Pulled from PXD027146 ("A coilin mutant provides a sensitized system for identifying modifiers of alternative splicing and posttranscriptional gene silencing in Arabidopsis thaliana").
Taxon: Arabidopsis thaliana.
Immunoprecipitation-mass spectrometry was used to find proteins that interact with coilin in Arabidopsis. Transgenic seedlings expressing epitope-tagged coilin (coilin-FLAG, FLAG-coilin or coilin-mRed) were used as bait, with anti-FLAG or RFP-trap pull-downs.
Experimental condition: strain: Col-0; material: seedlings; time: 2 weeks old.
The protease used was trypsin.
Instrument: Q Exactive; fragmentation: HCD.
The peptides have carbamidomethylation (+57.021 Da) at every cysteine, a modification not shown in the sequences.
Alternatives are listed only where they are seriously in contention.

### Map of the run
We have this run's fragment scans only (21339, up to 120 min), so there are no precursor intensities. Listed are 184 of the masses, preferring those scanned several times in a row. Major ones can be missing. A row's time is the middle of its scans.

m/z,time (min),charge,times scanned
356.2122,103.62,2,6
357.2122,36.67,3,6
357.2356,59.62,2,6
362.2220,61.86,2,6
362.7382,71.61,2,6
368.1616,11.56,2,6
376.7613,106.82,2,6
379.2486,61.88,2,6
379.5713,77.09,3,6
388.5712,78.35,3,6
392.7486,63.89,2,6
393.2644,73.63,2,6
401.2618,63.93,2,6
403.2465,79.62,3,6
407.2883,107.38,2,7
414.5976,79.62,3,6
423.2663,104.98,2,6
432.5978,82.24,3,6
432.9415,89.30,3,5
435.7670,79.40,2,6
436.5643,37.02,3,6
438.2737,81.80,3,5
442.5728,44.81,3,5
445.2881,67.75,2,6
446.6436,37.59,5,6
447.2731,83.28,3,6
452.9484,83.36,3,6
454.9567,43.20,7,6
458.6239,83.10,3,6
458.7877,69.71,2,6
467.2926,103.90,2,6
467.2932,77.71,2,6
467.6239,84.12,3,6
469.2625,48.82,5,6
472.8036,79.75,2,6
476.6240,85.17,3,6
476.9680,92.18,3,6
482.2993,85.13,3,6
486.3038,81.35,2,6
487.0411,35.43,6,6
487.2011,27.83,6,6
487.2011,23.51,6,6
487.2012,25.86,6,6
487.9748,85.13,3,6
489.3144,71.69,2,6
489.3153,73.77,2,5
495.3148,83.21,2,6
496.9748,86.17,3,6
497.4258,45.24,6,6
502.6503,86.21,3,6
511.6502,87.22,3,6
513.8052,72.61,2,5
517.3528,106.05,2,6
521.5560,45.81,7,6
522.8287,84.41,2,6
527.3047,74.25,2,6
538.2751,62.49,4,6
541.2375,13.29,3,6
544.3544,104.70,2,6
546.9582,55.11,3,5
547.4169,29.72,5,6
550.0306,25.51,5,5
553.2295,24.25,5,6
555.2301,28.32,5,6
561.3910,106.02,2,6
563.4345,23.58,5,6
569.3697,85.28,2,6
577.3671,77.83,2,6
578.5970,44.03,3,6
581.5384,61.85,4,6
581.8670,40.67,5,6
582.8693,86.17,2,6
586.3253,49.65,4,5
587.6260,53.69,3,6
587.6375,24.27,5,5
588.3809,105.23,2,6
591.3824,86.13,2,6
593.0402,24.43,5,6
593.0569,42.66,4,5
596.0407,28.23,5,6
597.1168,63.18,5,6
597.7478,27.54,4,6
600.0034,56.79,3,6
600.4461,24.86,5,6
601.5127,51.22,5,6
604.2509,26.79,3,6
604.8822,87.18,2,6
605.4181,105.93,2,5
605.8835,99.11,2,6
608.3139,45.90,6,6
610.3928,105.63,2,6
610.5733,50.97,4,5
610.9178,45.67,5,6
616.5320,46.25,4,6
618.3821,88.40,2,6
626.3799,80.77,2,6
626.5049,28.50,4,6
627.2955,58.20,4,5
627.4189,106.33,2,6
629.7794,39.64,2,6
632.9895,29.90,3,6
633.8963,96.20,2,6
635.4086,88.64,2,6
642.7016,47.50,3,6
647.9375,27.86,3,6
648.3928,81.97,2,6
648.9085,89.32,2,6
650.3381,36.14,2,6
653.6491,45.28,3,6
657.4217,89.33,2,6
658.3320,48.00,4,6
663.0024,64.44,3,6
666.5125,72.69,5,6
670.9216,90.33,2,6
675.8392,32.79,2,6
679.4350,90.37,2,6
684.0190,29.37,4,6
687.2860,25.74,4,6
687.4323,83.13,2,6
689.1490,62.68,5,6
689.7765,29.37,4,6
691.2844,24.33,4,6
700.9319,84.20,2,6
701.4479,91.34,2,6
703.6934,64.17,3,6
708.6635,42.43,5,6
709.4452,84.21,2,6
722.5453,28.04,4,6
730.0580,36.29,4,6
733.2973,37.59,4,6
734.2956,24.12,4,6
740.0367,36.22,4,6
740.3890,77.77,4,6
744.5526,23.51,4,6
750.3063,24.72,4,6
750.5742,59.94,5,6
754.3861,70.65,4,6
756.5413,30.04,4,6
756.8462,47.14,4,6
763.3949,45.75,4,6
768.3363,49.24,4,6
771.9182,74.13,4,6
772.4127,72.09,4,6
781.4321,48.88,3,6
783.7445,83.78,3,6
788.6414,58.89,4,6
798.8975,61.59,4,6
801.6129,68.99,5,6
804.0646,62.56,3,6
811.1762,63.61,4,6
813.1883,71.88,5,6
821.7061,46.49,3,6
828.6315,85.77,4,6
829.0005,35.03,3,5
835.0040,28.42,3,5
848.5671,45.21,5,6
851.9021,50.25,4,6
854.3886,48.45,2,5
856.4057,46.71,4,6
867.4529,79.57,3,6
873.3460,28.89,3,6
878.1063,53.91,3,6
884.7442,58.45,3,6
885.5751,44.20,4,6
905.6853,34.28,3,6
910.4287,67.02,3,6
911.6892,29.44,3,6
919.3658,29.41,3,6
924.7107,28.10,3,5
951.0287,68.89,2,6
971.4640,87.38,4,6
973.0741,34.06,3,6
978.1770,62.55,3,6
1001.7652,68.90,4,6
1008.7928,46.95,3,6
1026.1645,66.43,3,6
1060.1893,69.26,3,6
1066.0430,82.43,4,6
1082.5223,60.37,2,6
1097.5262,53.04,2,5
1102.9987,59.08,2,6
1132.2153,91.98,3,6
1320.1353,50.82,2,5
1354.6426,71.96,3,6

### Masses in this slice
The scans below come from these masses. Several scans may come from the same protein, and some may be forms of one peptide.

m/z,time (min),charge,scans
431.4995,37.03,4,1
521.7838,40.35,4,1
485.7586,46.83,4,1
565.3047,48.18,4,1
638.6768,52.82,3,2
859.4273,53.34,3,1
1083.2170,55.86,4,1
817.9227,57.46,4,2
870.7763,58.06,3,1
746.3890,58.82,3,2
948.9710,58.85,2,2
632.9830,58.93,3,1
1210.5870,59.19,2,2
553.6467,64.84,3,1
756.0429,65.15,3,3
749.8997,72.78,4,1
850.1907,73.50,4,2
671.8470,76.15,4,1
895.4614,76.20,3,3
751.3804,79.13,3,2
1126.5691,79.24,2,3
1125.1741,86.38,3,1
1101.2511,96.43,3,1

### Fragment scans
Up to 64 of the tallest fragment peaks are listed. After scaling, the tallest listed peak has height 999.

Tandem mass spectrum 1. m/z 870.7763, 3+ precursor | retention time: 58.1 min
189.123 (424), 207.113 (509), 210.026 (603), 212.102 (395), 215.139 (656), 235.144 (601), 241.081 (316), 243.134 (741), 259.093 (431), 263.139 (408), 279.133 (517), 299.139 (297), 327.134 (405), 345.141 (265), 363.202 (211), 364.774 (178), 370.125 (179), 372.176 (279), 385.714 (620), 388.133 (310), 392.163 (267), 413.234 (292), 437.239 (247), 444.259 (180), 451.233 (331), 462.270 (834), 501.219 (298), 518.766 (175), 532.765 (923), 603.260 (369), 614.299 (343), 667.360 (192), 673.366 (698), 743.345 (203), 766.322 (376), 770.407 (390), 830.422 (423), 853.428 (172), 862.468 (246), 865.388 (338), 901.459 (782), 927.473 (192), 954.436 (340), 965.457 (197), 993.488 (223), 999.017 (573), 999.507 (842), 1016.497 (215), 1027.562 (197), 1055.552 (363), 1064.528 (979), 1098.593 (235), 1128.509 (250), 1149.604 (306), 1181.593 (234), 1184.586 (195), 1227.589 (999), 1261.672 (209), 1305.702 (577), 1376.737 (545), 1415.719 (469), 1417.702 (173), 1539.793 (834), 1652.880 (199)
Best candidate: IEEELGSEAIYAGVNFRKPVEPY [secure, 99%]
Source protein: Bifunctional enolase 2/transcriptional activator (ENO2, P25696)
Ions assigned: {"279.133": "y2", "1149.604": "y9", "1305.702": "y11", "1376.737": "y12", "1539.793": "y13", "770.407": "y13++", "1652.880": "y14", "862.468": "y15++", "999.017": "y18++", "1055.552": "y19++", "1184.586": "y21++", "243.134": "b2", "372.176": "b3", "501.219": "b4", "614.299": "b5", "215.139": "a2", "345.141": "internal GSEA", "370.125": "internal EEE-H2O", "388.133": "internal EEE"}

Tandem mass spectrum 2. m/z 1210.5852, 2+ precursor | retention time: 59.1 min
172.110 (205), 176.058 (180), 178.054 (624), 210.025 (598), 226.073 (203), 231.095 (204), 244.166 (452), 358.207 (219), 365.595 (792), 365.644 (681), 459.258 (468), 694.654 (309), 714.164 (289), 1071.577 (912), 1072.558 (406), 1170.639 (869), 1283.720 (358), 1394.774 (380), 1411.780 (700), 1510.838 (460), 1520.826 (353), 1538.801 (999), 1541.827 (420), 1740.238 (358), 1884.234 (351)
Best candidate: MTTECGTEVQIVGDDLLVTNPK [probable, 90%]
Source protein: Bifunctional enolase 2/transcriptional activator (ENO2, P25696)
Ions assigned: {"244.166": "y2", "358.207": "y3", "459.258": "y4", "1071.577": "y10", "1170.639": "y11", "1283.720": "y12", "1411.780": "y13", "1510.838": "y14", "1394.774": "y13-NH3"}

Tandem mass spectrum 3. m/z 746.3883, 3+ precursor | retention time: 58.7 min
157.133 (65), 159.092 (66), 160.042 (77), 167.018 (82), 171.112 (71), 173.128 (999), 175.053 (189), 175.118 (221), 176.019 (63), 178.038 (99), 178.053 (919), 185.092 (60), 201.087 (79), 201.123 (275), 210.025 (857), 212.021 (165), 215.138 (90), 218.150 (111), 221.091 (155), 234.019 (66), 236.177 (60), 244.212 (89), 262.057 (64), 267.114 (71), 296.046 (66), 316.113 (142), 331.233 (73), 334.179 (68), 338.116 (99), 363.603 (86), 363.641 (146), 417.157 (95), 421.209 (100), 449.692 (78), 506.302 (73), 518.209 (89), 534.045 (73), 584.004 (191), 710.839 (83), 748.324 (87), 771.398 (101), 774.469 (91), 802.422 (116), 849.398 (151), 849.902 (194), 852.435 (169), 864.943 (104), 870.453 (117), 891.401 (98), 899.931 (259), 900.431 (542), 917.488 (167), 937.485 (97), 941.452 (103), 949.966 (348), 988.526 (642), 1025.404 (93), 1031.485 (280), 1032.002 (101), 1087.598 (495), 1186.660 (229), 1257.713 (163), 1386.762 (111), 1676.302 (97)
Best candidate: SIYGLTTDEAVVAEEEAKLAK [secure, 99%]
Source protein: Glutathione S-transferase F2 (GSTF2, P46422)
Ions assigned: {"218.150": "y2", "331.233": "y3", "917.488": "y8", "988.526": "y9", "1087.598": "y10", "1186.660": "y11", "1257.713": "y12", "1386.762": "y13", "852.435": "y16++", "937.485": "y18++", "201.123": "b2", "421.209": "b4", "173.128": "a2", "316.113": "internal DEA", "417.157": "internal TDEA"}

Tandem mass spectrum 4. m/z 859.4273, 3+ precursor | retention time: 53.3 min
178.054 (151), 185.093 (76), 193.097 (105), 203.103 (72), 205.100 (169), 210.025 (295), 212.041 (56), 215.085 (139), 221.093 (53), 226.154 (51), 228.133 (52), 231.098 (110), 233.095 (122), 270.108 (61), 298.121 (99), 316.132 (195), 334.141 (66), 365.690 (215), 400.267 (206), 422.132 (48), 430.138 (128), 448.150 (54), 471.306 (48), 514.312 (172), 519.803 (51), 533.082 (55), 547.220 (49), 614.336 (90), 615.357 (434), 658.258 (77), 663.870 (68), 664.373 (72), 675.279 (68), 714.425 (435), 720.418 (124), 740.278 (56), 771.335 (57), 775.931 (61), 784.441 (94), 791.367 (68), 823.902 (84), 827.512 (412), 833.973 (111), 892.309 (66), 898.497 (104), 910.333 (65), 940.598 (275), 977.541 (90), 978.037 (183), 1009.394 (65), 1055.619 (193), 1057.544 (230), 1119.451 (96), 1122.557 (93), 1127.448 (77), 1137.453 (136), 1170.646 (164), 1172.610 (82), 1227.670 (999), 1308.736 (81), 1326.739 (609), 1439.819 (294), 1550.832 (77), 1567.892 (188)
Relative to scan 2, the neutral mass is about 156.10 Da heavier. Moved by the same mass: scan 2's y2 to 400.267 (y3 here), y3 to 514.312 (y4 here), y4 to 615.357 (y5 here), y10 to 1227.670 (y11 here), y11 to 1326.739 (y12 here).
Best candidate: MTTECGTEVQIVGDDLLVTNPKR [secure, 99%]
Source protein: Bifunctional enolase 2/transcriptional activator (ENO2, P25696)
Ions assigned: {"400.267": "y3", "514.312": "y4", "615.357": "y5", "714.425": "y6", "827.512": "y7", "940.598": "y8", "1055.619": "y9", "1170.646": "y10", "1227.670": "y11", "614.336": "y11++", "1326.739": "y12", "663.870": "y12++", "1439.819": "y13", "720.418": "y13++", "1567.892": "y14", "784.441": "y14++", "833.973": "y15++", "898.497": "y16++", "977.541": "y18++", "1057.544": "y19++", "1172.610": "y21++", "233.095": "b2", "334.141": "b3", "910.333": "b8", "1009.394": "b9", "1137.453": "b10", "519.803": "y9-NH3++", "1308.736": "y12-H2O", "1550.832": "y14-NH3", "775.931": "y14-NH3++", "215.085": "b2-H2O", "316.132": "b3-H2O", "892.309": "b8-H2O", "1119.451": "b10-H2O", "205.100": "a2", "185.093": "internal TT-H2O", "203.103": "internal TT", "226.154": "internal PK", "228.133": "internal VQ", "231.098": "internal TE", "448.150": "internal TECG", "664.373": "y12++ iso1", "978.037": "y18++ iso1"}

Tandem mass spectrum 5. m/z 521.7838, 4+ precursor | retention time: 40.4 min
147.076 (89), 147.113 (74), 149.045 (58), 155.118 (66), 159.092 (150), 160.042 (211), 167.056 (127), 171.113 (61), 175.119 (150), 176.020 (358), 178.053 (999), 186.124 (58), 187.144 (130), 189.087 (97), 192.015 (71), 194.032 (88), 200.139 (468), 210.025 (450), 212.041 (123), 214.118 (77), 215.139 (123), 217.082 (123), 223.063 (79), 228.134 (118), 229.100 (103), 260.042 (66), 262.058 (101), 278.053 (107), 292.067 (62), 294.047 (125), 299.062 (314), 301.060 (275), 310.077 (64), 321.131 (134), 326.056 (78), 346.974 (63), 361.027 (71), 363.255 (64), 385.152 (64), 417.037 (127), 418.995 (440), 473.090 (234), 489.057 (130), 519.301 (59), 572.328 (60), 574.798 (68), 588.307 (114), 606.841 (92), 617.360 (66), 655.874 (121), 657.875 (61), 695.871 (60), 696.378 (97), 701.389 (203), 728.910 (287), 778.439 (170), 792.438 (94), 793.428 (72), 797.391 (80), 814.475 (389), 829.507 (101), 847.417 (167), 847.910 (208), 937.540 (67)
Best candidate: VNEWVAEITKRPASEKVQ [probable, 90%]
Source protein: Glutathione S-transferase F2 (GSTF2, P46422)
Ions assigned: {"147.076": "y1", "572.328": "y10++", "728.910": "y13++", "778.439": "y14++", "519.301": "y14+++", "214.118": "b2", "228.134": "y2-H2O", "186.124": "a2", "159.092": "W immonium"}

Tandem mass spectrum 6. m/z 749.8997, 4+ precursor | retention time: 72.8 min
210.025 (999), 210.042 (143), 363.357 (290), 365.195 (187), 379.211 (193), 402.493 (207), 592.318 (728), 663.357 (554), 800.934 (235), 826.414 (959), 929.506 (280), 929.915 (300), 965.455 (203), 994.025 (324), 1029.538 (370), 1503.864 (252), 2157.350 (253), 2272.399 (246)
Best candidate: LAKYNQLLRIEEELGSEAIYAGVNFR [probable, 90%]
Source protein: Bifunctional enolase 2/transcriptional activator (ENO2, P25696)
Ions assigned: {"592.318": "y5", "663.357": "y6", "826.414": "y7", "800.934": "b13++", "929.506": "b16++", "994.025": "b17++", "1029.538": "b18++"}

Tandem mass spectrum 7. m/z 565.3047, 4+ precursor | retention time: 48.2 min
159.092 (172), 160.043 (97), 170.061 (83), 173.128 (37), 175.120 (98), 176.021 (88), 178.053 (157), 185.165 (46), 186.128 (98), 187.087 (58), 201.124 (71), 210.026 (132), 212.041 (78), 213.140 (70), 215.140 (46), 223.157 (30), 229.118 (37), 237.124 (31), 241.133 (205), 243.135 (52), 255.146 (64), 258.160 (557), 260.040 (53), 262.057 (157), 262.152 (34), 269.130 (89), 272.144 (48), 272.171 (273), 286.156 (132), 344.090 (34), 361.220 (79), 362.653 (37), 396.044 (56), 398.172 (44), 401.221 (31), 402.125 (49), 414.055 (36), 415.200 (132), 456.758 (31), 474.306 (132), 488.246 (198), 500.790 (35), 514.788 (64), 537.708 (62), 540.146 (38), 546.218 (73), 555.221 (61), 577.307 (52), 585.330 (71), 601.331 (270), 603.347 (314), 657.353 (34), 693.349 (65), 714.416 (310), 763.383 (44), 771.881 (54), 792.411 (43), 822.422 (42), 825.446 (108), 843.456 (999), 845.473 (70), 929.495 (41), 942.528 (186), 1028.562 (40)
Best candidate: SEKVKDEIVLDGNDIELVSR [probable, 90%]
Source protein: Large ribosomal subunit protein uL6z/uL6y (RPL9B, P49209)
Ions assigned: {"175.120": "y1", "262.152": "y2", "361.220": "y3", "474.306": "y4", "603.347": "y5", "929.495": "b8", "1028.562": "b9", "514.788": "b9++", "657.353": "b12++", "771.881": "b14++", "585.330": "y5-H2O", "763.383": "b14-NH3++"}
Probable second peptide in the scan: WVEILSEPR/2 at m/z 564.81, with y2 272.171, b2 286.156, b3 415.200, y4 488.246, y5 601.331, y6 714.416, y7 843.456, y8 942.528

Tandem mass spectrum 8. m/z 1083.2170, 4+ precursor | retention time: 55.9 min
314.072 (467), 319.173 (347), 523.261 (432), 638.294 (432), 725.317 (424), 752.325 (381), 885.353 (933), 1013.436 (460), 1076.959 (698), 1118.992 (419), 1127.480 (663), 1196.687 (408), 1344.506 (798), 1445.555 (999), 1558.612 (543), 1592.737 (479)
Best candidate: LCGSAKDQDQFAYHMSNAQTWTSAALTDENTCSDGFSGR isolated at M+2 [uncertain, 60%]
Source protein: Ripening-related protein-like (Q8L8T0), if the peptide is right
Ions assigned: {"319.173": "y3", "523.261": "y5", "638.294": "y6", "725.317": "y7", "885.353": "y8", "1344.506": "y12", "1445.555": "y13", "1076.959": "b19++", "1127.480": "b20++"}

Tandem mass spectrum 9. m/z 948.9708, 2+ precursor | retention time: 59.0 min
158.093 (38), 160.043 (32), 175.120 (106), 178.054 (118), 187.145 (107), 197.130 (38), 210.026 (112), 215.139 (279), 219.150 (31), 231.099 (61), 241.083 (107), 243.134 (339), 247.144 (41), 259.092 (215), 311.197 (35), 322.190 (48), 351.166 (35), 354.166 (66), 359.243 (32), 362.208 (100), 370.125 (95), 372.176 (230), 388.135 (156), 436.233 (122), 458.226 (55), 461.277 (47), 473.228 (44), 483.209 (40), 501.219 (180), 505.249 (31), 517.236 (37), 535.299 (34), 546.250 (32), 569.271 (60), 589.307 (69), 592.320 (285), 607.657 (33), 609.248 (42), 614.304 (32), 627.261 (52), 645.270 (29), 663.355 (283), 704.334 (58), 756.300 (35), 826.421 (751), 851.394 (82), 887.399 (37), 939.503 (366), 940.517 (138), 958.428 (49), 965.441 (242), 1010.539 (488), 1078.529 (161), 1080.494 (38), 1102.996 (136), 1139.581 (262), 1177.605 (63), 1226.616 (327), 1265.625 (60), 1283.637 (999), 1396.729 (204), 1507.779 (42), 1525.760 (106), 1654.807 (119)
Relative to scan 1, this peptide measures about 713.38 Da lighter. Shared peaks include scan 1's b2, b3, b4 and b5. Moved by the same mass: scan 1's y9 to 436.233 (y3 here), y11 to 592.320 (y5 here), y12 to 663.355 (y6 here), y13 to 826.421 (y7 here), y14 to 939.503 (y8 here).
Best candidate: IEEELGSEAIYAGVNFR [secure, 99%]
Source protein: Bifunctional enolase 2/transcriptional activator (ENO2, P25696)
Ions assigned: {"175.120": "y1", "322.190": "y2", "436.233": "y3", "535.299": "y4", "592.320": "y5", "663.355": "y6", "826.421": "y7", "939.503": "y8", "1010.539": "y9", "1139.581": "y10", "1226.616": "y11", "1283.637": "y12", "1396.729": "y13", "1525.760": "y14", "1654.807": "y15", "243.134": "b2", "372.176": "b3", "501.219": "b4", "614.304": "b5", "887.399": "b8", "958.428": "b9", "158.093": "y1-NH3", "1265.625": "y12-H2O", "354.166": "b3-H2O", "483.209": "b4-H2O", "215.139": "a2", "231.099": "internal EE-CO", "241.083": "internal EE-H2O", "259.092": "internal EE", "370.125": "internal EEE-H2O", "388.135": "internal EEE"}

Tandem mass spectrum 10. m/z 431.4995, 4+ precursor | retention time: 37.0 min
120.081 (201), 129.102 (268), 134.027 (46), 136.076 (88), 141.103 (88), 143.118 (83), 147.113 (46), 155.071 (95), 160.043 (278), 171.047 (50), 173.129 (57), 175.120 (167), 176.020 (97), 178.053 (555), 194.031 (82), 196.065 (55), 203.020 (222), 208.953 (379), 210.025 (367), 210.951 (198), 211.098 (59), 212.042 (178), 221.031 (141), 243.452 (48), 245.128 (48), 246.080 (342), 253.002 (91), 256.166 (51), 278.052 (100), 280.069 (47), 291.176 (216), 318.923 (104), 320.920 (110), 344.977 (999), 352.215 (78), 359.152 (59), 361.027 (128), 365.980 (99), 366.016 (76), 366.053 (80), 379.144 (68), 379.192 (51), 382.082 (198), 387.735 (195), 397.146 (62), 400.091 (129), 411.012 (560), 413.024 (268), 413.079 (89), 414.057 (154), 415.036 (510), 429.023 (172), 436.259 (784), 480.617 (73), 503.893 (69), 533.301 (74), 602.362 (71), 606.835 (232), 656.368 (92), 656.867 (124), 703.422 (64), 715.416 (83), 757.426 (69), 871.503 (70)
Best candidate: [Acetyl]-AGIKVFGHPASIATRR [secure, 99%]
Source protein: Glutathione S-transferase F2 (GSTF2, P46422)
Ions assigned: {"175.120": "y1", "703.422": "y6", "352.215": "y6++", "387.735": "y7++", "871.503": "y8", "436.259": "y8++", "291.176": "y8+++", "533.301": "y10++", "606.835": "y11++", "656.368": "y12++", "480.617": "y13+++", "256.166": "b5++", "715.416": "b7", "757.426": "y7-NH3", "120.081": "F immonium", "656.867": "y12++ iso1"}

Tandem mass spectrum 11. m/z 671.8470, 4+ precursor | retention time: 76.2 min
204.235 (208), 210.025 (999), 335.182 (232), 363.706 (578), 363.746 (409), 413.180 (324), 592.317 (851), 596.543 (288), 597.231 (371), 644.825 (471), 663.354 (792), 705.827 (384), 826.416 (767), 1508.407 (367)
Relative to scan 6, this peptide measures about 312.21 Da lighter. The peaks in common include that scan's y5, y6 and y7. Moved by the same mass, divided by the ion's charge: that scan's b13++ to 644.825 (b10++ here).
Best candidate: YNQLLRIEEELGSEAIYAGVNFR [uncertain, 60%]
Source protein: Bifunctional enolase 2/transcriptional activator (ENO2, P25696), if the peptide is right
Ions assigned: {"592.317": "y5", "663.354": "y6", "826.416": "y7", "644.825": "b10++"}

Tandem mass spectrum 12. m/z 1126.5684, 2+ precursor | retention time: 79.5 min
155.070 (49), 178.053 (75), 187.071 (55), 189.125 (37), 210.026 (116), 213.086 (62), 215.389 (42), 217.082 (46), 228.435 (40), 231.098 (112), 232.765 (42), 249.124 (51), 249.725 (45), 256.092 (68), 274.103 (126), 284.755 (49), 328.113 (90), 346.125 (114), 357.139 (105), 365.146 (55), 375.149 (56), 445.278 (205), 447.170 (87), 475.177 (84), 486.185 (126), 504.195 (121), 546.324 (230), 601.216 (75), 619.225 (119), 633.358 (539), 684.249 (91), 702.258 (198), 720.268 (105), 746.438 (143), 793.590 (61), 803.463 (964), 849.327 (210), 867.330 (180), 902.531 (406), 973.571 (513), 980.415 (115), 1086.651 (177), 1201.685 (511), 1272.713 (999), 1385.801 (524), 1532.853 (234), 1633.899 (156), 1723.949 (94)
Best candidate: SGETEDTFIADLAVGLSTGQIK [secure, 99%]
Source protein: Bifunctional enolase 2/transcriptional activator (ENO2, P25696)
Ions assigned: {"445.278": "y4", "546.324": "y5", "633.358": "y6", "746.438": "y7", "803.463": "y8", "902.531": "y9", "973.571": "y10", "1086.651": "y11", "1201.685": "y12", "1272.713": "y13", "1385.801": "y14", "1532.853": "y15", "1633.899": "y16", "274.103": "b3", "375.149": "b4", "504.195": "b5", "619.225": "b6", "720.268": "b7", "867.330": "b8", "980.415": "b9", "256.092": "b3-H2O", "357.139": "b4-H2O", "486.185": "b5-H2O", "601.216": "b6-H2O", "702.258": "b7-H2O", "849.327": "b8-H2O", "187.071": "internal GE", "213.086": "internal ET-H2O", "217.082": "internal DT", "231.098": "internal ET", "249.124": "internal TF", "328.113": "internal TED-H2O", "346.125": "internal TED", "447.170": "internal TEDT"}

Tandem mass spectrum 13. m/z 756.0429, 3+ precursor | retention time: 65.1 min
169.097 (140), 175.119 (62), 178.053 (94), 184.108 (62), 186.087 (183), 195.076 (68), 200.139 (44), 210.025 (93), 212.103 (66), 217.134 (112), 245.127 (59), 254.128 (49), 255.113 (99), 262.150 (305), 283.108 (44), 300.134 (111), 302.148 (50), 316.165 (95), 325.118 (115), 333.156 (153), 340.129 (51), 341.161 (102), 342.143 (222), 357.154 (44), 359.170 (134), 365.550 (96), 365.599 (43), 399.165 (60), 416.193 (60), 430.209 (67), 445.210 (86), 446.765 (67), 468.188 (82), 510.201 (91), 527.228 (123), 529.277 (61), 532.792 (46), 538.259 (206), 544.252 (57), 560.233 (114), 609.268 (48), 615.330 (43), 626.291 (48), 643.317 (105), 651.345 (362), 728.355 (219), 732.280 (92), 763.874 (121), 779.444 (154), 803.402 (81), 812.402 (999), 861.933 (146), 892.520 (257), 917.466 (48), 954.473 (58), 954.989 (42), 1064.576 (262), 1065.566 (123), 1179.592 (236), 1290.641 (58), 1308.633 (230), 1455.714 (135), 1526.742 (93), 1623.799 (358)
Best candidate: NPFGQVPAFEDGDLKLFESR [secure, 99%]
Source protein: Glutathione S-transferase F2 (GSTF2, P46422) (or a close relative)
Ions assigned: {"175.119": "y1", "262.150": "y2", "538.259": "y4", "651.345": "y5", "779.444": "y6", "892.520": "y7", "446.765": "y7++", "1064.576": "y9", "532.792": "y9++", "1179.592": "y10", "1308.633": "y11", "1455.714": "y12", "728.355": "y12++", "1526.742": "y13", "763.874": "y13++", "1623.799": "y14", "812.402": "y14++", "861.933": "y15++", "954.473": "y17++", "212.103": "b2", "359.170": "b3", "416.193": "b4", "544.252": "b5", "643.317": "b6", "245.127": "y2-NH3", "1290.641": "y11-H2O", "803.402": "y14-H2O++", "917.466": "y16-NH3++", "195.076": "b2-NH3", "341.161": "b3-H2O", "342.143": "b3-NH3", "399.165": "b4-NH3", "527.228": "b5-NH3", "626.291": "b6-NH3", "184.108": "a2", "169.097": "internal PA", "186.087": "internal GQ", "302.148": "internal PFG", "316.165": "internal PAF", "333.156": "internal FGQ", "430.209": "internal PFGQ", "445.210": "internal PAFE", "529.277": "internal PFGQV", "560.233": "internal PAFED"}

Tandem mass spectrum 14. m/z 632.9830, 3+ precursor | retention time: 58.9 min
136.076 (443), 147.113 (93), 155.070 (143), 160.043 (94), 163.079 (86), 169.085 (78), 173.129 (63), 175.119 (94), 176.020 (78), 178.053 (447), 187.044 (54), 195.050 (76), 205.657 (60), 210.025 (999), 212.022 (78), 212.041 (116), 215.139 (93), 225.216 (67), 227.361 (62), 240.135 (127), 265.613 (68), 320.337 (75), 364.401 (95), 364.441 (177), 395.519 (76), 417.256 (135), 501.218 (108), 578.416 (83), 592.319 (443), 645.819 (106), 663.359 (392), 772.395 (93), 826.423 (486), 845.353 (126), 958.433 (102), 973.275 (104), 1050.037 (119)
The same neutral mass as scan 9, in a different charge state and at about the same time. Recurring here: scan 9's b4, b9, y1, y5, y6 and y7.
Best candidate: IEEELGSEAIYAGVNFR [probable, 90%]
Source protein: Bifunctional enolase 2/transcriptional activator (ENO2, P25696)
Ions assigned: {"175.119": "y1", "592.319": "y5", "663.359": "y6", "826.423": "y7", "501.218": "b4", "958.433": "b9", "215.139": "a2", "136.076": "Y immonium"}

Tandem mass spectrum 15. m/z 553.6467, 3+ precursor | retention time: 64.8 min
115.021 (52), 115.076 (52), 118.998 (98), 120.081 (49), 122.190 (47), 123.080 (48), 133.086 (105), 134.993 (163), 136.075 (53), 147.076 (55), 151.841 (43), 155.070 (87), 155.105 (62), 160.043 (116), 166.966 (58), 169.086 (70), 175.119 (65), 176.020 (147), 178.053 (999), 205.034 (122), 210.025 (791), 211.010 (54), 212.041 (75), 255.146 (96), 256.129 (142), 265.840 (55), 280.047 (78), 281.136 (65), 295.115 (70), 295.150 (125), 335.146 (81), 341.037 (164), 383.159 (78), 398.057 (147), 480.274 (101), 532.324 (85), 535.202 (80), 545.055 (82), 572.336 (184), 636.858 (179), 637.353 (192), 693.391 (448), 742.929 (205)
Best candidate: SSVLEALVGRDFLPR [secure, 99%]
Source protein: Dynamin-related protein 3A (DRP3A, Q8S944) (or a close relative)
Ions assigned: {"175.119": "y1", "532.324": "y4", "480.274": "y8++", "572.336": "y10++", "636.858": "y11++", "693.391": "y12++", "742.929": "y13++", "255.146": "y2-NH3", "256.129": "b3-H2O", "147.076": "a2", "120.081": "F immonium"}

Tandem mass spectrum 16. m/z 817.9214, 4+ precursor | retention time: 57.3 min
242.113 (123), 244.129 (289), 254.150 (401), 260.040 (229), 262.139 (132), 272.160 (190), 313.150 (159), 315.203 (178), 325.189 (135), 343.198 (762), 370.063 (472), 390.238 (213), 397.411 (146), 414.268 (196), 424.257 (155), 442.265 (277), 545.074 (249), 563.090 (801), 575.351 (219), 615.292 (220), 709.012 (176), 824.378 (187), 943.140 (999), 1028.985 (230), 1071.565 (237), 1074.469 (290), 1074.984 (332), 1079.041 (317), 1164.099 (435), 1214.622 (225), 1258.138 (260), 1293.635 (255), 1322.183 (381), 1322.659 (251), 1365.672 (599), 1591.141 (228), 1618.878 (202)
Best candidate: VTAAVPSGASTGIYEALELRDGGSDYLGKGVSK [probable, 90%]
Source protein: Bifunctional enolase 2/transcriptional activator (ENO2, P25696)
Ions assigned: {"390.238": "y4", "575.351": "y6", "1079.041": "y20++", "1164.099": "y22++", "1214.622": "y23++", "1258.138": "y24++", "1322.183": "y26++", "1365.672": "y27++", "943.140": "y28+++", "272.160": "b3", "343.198": "b4", "442.265": "b5", "315.203": "y3-H2O", "254.150": "b3-H2O", "325.189": "b4-H2O", "424.257": "b5-H2O", "414.268": "a5", "242.113": "internal PSG", "244.129": "internal TAA", "313.150": "internal PSGA"}

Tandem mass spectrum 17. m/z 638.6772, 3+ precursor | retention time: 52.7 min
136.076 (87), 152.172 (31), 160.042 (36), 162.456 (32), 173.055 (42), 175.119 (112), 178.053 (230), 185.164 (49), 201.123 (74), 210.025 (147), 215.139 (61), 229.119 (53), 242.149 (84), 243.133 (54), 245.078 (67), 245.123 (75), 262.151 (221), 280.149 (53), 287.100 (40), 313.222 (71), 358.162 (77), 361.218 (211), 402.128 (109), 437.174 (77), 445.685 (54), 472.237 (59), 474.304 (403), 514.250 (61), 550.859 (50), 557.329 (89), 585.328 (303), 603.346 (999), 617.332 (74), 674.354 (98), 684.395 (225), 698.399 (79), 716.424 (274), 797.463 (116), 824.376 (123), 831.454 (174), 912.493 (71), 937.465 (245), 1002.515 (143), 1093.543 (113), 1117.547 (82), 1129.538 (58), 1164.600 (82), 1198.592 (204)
Compared with scan 7, the neutral mass is about 344.18 Da lighter. Shared peaks include scan 7's y1, y2, y3, y4 and y5. Shifted by that mass: scan 7's b8 to 585.328 (b5 here), b9 to 684.395 (b6 here).
Best candidate: VKDEIVLDGNDIELVSR [secure, 99%]
Source protein: Large ribosomal subunit protein uL6z/uL6y (RPL9B, P49209)
Ions assigned: {"175.119": "y1", "262.151": "y2", "361.218": "y3", "474.304": "y4", "603.346": "y5", "716.424": "y6", "831.454": "y7", "1002.515": "y9", "1117.547": "y10", "472.237": "b4", "585.328": "b5", "684.395": "b6", "797.463": "b7", "912.493": "b8", "1198.592": "b11", "245.123": "y2-NH3", "557.329": "a5", "173.055": "internal DG", "201.123": "internal LD-CO", "215.139": "internal EI-CO", "229.119": "internal LD", "243.133": "internal EI", "245.078": "internal DE", "287.100": "internal DGN", "358.162": "internal DEI", "402.128": "internal DGND"}

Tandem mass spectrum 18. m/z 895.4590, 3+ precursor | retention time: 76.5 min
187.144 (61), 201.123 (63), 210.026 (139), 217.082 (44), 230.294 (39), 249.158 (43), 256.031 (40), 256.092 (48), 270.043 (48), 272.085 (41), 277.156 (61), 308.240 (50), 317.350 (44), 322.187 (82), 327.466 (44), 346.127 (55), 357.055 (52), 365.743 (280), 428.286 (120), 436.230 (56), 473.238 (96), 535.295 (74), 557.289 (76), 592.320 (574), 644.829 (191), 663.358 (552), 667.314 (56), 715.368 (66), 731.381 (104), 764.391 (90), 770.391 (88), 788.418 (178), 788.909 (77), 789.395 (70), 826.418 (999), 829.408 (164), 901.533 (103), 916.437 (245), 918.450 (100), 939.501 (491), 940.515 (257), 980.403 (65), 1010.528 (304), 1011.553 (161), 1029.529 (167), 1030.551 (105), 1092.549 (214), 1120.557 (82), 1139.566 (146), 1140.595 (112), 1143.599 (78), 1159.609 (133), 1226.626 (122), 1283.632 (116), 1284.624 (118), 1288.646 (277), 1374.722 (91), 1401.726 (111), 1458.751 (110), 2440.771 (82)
Compared with scan 6, this peptide measures about 312.21 Da lighter. Recurring here: that scan's y5, y6 and y7. Moved by the same mass, divided by the ion's charge: scan 6's b13++ to 644.829 (b10++ here).
Best candidate: YNQLLRIEEELGSEAIYAGVNFR [secure, 99%]
Source protein: Bifunctional enolase 2/transcriptional activator (ENO2, P25696)
Ions assigned: {"322.187": "y2", "436.230": "y3", "535.295": "y4", "592.320": "y5", "663.358": "y6", "826.418": "y7", "939.501": "y8", "1010.528": "y9", "1139.566": "y10", "1226.626": "y11", "1283.632": "y12", "901.533": "b7", "1030.551": "b8", "1159.609": "b9", "1288.646": "b10", "644.829": "b10++", "1401.726": "b11", "1458.751": "b12", "764.391": "b13-H2O++", "829.408": "b14-NH3++", "217.082": "internal SE", "249.158": "internal IY-CO", "277.156": "internal IY", "1284.624": "y12 iso1"}

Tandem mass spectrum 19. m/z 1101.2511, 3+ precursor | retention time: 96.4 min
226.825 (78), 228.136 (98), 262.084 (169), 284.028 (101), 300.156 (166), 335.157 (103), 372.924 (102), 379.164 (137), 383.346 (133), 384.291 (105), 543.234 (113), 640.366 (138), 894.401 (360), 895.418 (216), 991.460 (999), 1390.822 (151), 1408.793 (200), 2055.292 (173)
Best candidate: ALDLNLYVPVALQLLLTCGKNPPPGYTCSI isolated at M+1 [uncertain, 60%]
Source protein: Bifunctional inhibitor/plant lipid transfer protein/seed storage helical domain-containing protein (AN1_LOCUS7698, A0A654ESF6), if the peptide is right
Ions assigned: {"379.164": "y3", "894.401": "y8", "991.460": "y9", "300.156": "b3", "640.366": "b6", "228.136": "internal LN", "262.084": "internal TC"}

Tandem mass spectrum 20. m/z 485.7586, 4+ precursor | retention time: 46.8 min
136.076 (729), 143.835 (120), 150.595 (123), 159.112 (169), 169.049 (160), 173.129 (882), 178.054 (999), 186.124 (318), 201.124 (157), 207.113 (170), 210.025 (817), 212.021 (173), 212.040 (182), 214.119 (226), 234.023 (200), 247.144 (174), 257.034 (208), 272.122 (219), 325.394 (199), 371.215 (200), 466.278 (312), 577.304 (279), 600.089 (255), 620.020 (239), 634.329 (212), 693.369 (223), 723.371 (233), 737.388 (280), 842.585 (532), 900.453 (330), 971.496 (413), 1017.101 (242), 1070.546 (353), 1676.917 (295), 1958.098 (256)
Best candidate: SLPDSEKIVAYAAEYRK [probable, 90%]
Source protein: Glutathione S-transferase U20 (GSTU20, Q8L7C9)
Ions assigned: {"466.278": "y3", "737.388": "y6", "900.453": "y7", "971.496": "y8", "1070.546": "y9", "201.124": "b2", "577.304": "y4-H2O", "173.129": "a2", "272.122": "internal AAE", "136.076": "Y immonium"}

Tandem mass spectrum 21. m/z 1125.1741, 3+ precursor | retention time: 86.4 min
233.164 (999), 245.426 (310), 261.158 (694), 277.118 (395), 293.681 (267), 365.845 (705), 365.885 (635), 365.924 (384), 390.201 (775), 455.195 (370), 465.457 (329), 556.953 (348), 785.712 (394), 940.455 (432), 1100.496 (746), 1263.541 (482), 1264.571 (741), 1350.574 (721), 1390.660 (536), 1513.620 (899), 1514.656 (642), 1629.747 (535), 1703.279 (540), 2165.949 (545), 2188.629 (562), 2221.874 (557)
Best candidate: IFEIDNDFSDLEKFFYSYCSSSYLNNR [probable, 90%]
Source protein: Acetyl-coenzyme A carboxylase carboxyl transferase subunit beta, chloroplastic (accD, P56765)
Ions assigned: {"940.455": "y8", "1100.496": "y9", "1263.541": "y10", "1350.574": "y11", "1513.620": "y12", "261.158": "b2", "390.201": "b3", "233.164": "a2"}

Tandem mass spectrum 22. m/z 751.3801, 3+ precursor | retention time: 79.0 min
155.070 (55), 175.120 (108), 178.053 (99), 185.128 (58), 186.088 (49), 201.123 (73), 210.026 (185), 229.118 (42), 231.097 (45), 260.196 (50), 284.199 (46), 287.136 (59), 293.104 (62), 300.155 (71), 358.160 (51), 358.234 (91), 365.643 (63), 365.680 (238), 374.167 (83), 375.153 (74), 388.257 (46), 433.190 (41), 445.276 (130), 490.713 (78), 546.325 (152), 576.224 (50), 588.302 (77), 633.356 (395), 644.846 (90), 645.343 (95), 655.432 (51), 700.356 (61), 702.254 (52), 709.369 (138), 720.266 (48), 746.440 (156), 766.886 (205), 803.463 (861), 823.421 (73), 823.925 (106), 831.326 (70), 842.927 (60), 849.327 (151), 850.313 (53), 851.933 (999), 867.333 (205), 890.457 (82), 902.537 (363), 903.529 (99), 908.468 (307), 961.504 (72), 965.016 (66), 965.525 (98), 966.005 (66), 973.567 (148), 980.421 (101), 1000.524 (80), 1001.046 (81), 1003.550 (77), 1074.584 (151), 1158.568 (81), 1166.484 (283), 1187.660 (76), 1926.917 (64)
The same neutral mass as scan 12, at another charge. The peaks in common include scan 12's b9, y4, y5, y6, y7, y8, y9 and y10.
Best candidate: SGETEDTFIADLAVGLSTGQIK [secure, 99%]
Source protein: Bifunctional enolase 2/transcriptional activator (ENO2, P25696)
Ions assigned: {"260.196": "y2", "388.257": "y3", "445.276": "y4", "546.325": "y5", "633.356": "y6", "746.440": "y7", "803.463": "y8", "902.537": "y9", "973.567": "y10", "375.153": "b4", "720.266": "b7", "867.333": "b8", "980.421": "b9", "1166.484": "b11", "702.254": "b7-H2O", "849.327": "b8-H2O", "284.199": "internal LAV", "287.136": "internal TGQ", "300.155": "internal IAD", "374.167": "internal STGQ"}
Probable second peptide in the scan: YKELQDIIAILGLDELSEEDRLTVAR/4 at m/z 751.41, with y1 175.120, b7 890.457, b8 1003.550, b9 1074.584, b10 1187.660

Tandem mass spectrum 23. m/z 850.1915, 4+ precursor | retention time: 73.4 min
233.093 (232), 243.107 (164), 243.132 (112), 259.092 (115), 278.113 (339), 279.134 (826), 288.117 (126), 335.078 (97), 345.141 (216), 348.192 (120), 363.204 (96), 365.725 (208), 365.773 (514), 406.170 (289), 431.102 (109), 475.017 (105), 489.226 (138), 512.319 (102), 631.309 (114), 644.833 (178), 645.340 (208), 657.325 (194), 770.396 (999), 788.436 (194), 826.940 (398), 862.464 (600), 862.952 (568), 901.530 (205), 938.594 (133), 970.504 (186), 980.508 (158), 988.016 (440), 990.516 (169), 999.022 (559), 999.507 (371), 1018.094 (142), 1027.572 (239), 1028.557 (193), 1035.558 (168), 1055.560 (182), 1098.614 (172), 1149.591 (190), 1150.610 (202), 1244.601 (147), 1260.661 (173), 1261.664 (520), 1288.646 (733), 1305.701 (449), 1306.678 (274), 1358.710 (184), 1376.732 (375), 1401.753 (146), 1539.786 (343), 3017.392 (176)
Compared with scan 18, this peptide measures about 713.38 Da heavier. Recurring here: scan 18's b7, b10, b10++ and b11. Shifted by that mass: that scan's y2 to 1035.558 (y8 here), y3 to 1149.591 (y9 here), y5 to 1305.701 (y11 here), y6 to 1376.732 (y12 here), y7 to 1539.786 (y13 here).
Best candidate: YNQLLRIEEELGSEAIYAGVNFRKPVEPY [secure, 99%]
Source protein: Bifunctional enolase 2/transcriptional activator (ENO2, P25696)
Ions assigned: {"279.134": "y2", "1035.558": "y8", "1149.591": "y9", "1305.701": "y11", "1376.732": "y12", "1539.786": "y13", "770.396": "y13++", "826.940": "y14++", "862.464": "y15++", "970.504": "y17++", "999.022": "y18++", "1055.560": "y19++", "278.113": "b2", "406.170": "b3", "788.436": "b6", "901.530": "b7", "1288.646": "b10", "644.833": "b10++", "1401.753": "b11", "489.226": "y4-H2O", "1358.710": "y12-H2O", "990.516": "y18-NH3++", "1260.661": "a10", "243.107": "internal NQ", "243.132": "internal IE", "259.092": "internal EE", "288.117": "internal SEA", "345.141": "internal GSEA", "348.192": "internal AIY", "512.319": "internal LRIE", "645.340": "b10++ iso1"}

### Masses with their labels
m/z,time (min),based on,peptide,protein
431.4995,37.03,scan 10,[Acetyl]-AGIKVFGHPASIATRR,GSTF2
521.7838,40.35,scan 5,VNEWVAEITKRPASEKVQ,GSTF2
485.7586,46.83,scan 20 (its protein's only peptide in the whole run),SLPDSEKIVAYAAEYRK,GSTU20 (rests on one peptide)
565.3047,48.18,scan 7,SEKVKDEIVLDGNDIELVSR,RPL9B
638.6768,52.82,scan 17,VKDEIVLDGNDIELVSR,RPL9B
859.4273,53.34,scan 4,MTTECGTEVQIVGDDLLVTNPKR,ENO2
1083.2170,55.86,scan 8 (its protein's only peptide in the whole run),LCGSAKDQDQFAYHMSNAQTWTSAALTDENTCSDGFSGR isolated at M+2 (uncertain),"Ripening-related protein-like (Q8L8T0), if the peptide is right (rests on one peptide)"
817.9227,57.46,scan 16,VTAAVPSGASTGIYEALELRDGGSDYLGKGVSK,ENO2
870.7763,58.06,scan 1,IEEELGSEAIYAGVNFRKPVEPY,ENO2
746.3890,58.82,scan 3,SIYGLTTDEAVVAEEEAKLAK,GSTF2
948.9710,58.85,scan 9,IEEELGSEAIYAGVNFR,ENO2
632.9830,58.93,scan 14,IEEELGSEAIYAGVNFR,ENO2
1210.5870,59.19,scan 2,MTTECGTEVQIVGDDLLVTNPK,ENO2
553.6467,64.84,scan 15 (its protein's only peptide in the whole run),SSVLEALVGRDFLPR,DRP3A (or a close relative) (rests on one peptide)
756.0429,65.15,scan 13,NPFGQVPAFEDGDLKLFESR,GSTF2 (or a close relative)
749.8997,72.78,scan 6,LAKYNQLLRIEEELGSEAIYAGVNFR,ENO2
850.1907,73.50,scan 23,YNQLLRIEEELGSEAIYAGVNFRKPVEPY,ENO2
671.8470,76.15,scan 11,YNQLLRIEEELGSEAIYAGVNFR (uncertain),"ENO2, if the peptide is right"
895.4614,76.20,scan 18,YNQLLRIEEELGSEAIYAGVNFR,ENO2
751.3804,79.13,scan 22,SGETEDTFIADLAVGLSTGQIK,ENO2
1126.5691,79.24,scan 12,SGETEDTFIADLAVGLSTGQIK,ENO2
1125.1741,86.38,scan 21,IFEIDNDFSDLEKFFYSYCSSSYLNNR,accD
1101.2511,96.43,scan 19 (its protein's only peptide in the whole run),ALDLNLYVPVALQLLLTCGKNPPPGYTCSI isolated at M+1 (uncertain),"Bifunctional inhibitor/plant lipid transfer protein/seed storage helical domain-containing protein (A0A654ESF6), if the peptide is right (rests on one peptide)"

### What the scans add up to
- Scans 1, 2, 4, 6, 9, 12, 14, 16, 18, 22 and 23: 9 peptides of Bifunctional enolase 2/transcriptional activator (ENO2, P25696). These scans cover residues 33-65, 314-336, 382-403 and 413-444 of its 444 residues. Scan 11 may belong here too.
- Scans 3, 5, 10 and 13: 4 peptides of Glutathione S-transferase F2 (GSTF2, P46422). These scans cover residues 2-17, 50-69, 126-146 and 195-212 of its 212 residues. 1 of the peptides could also come from a close relative.
- Scans 7 and 17: 2 peptides of Large ribosomal subunit protein uL6z/uL6y (RPL9B, P49209). These scans cover residues 140-159 of its 194 residues.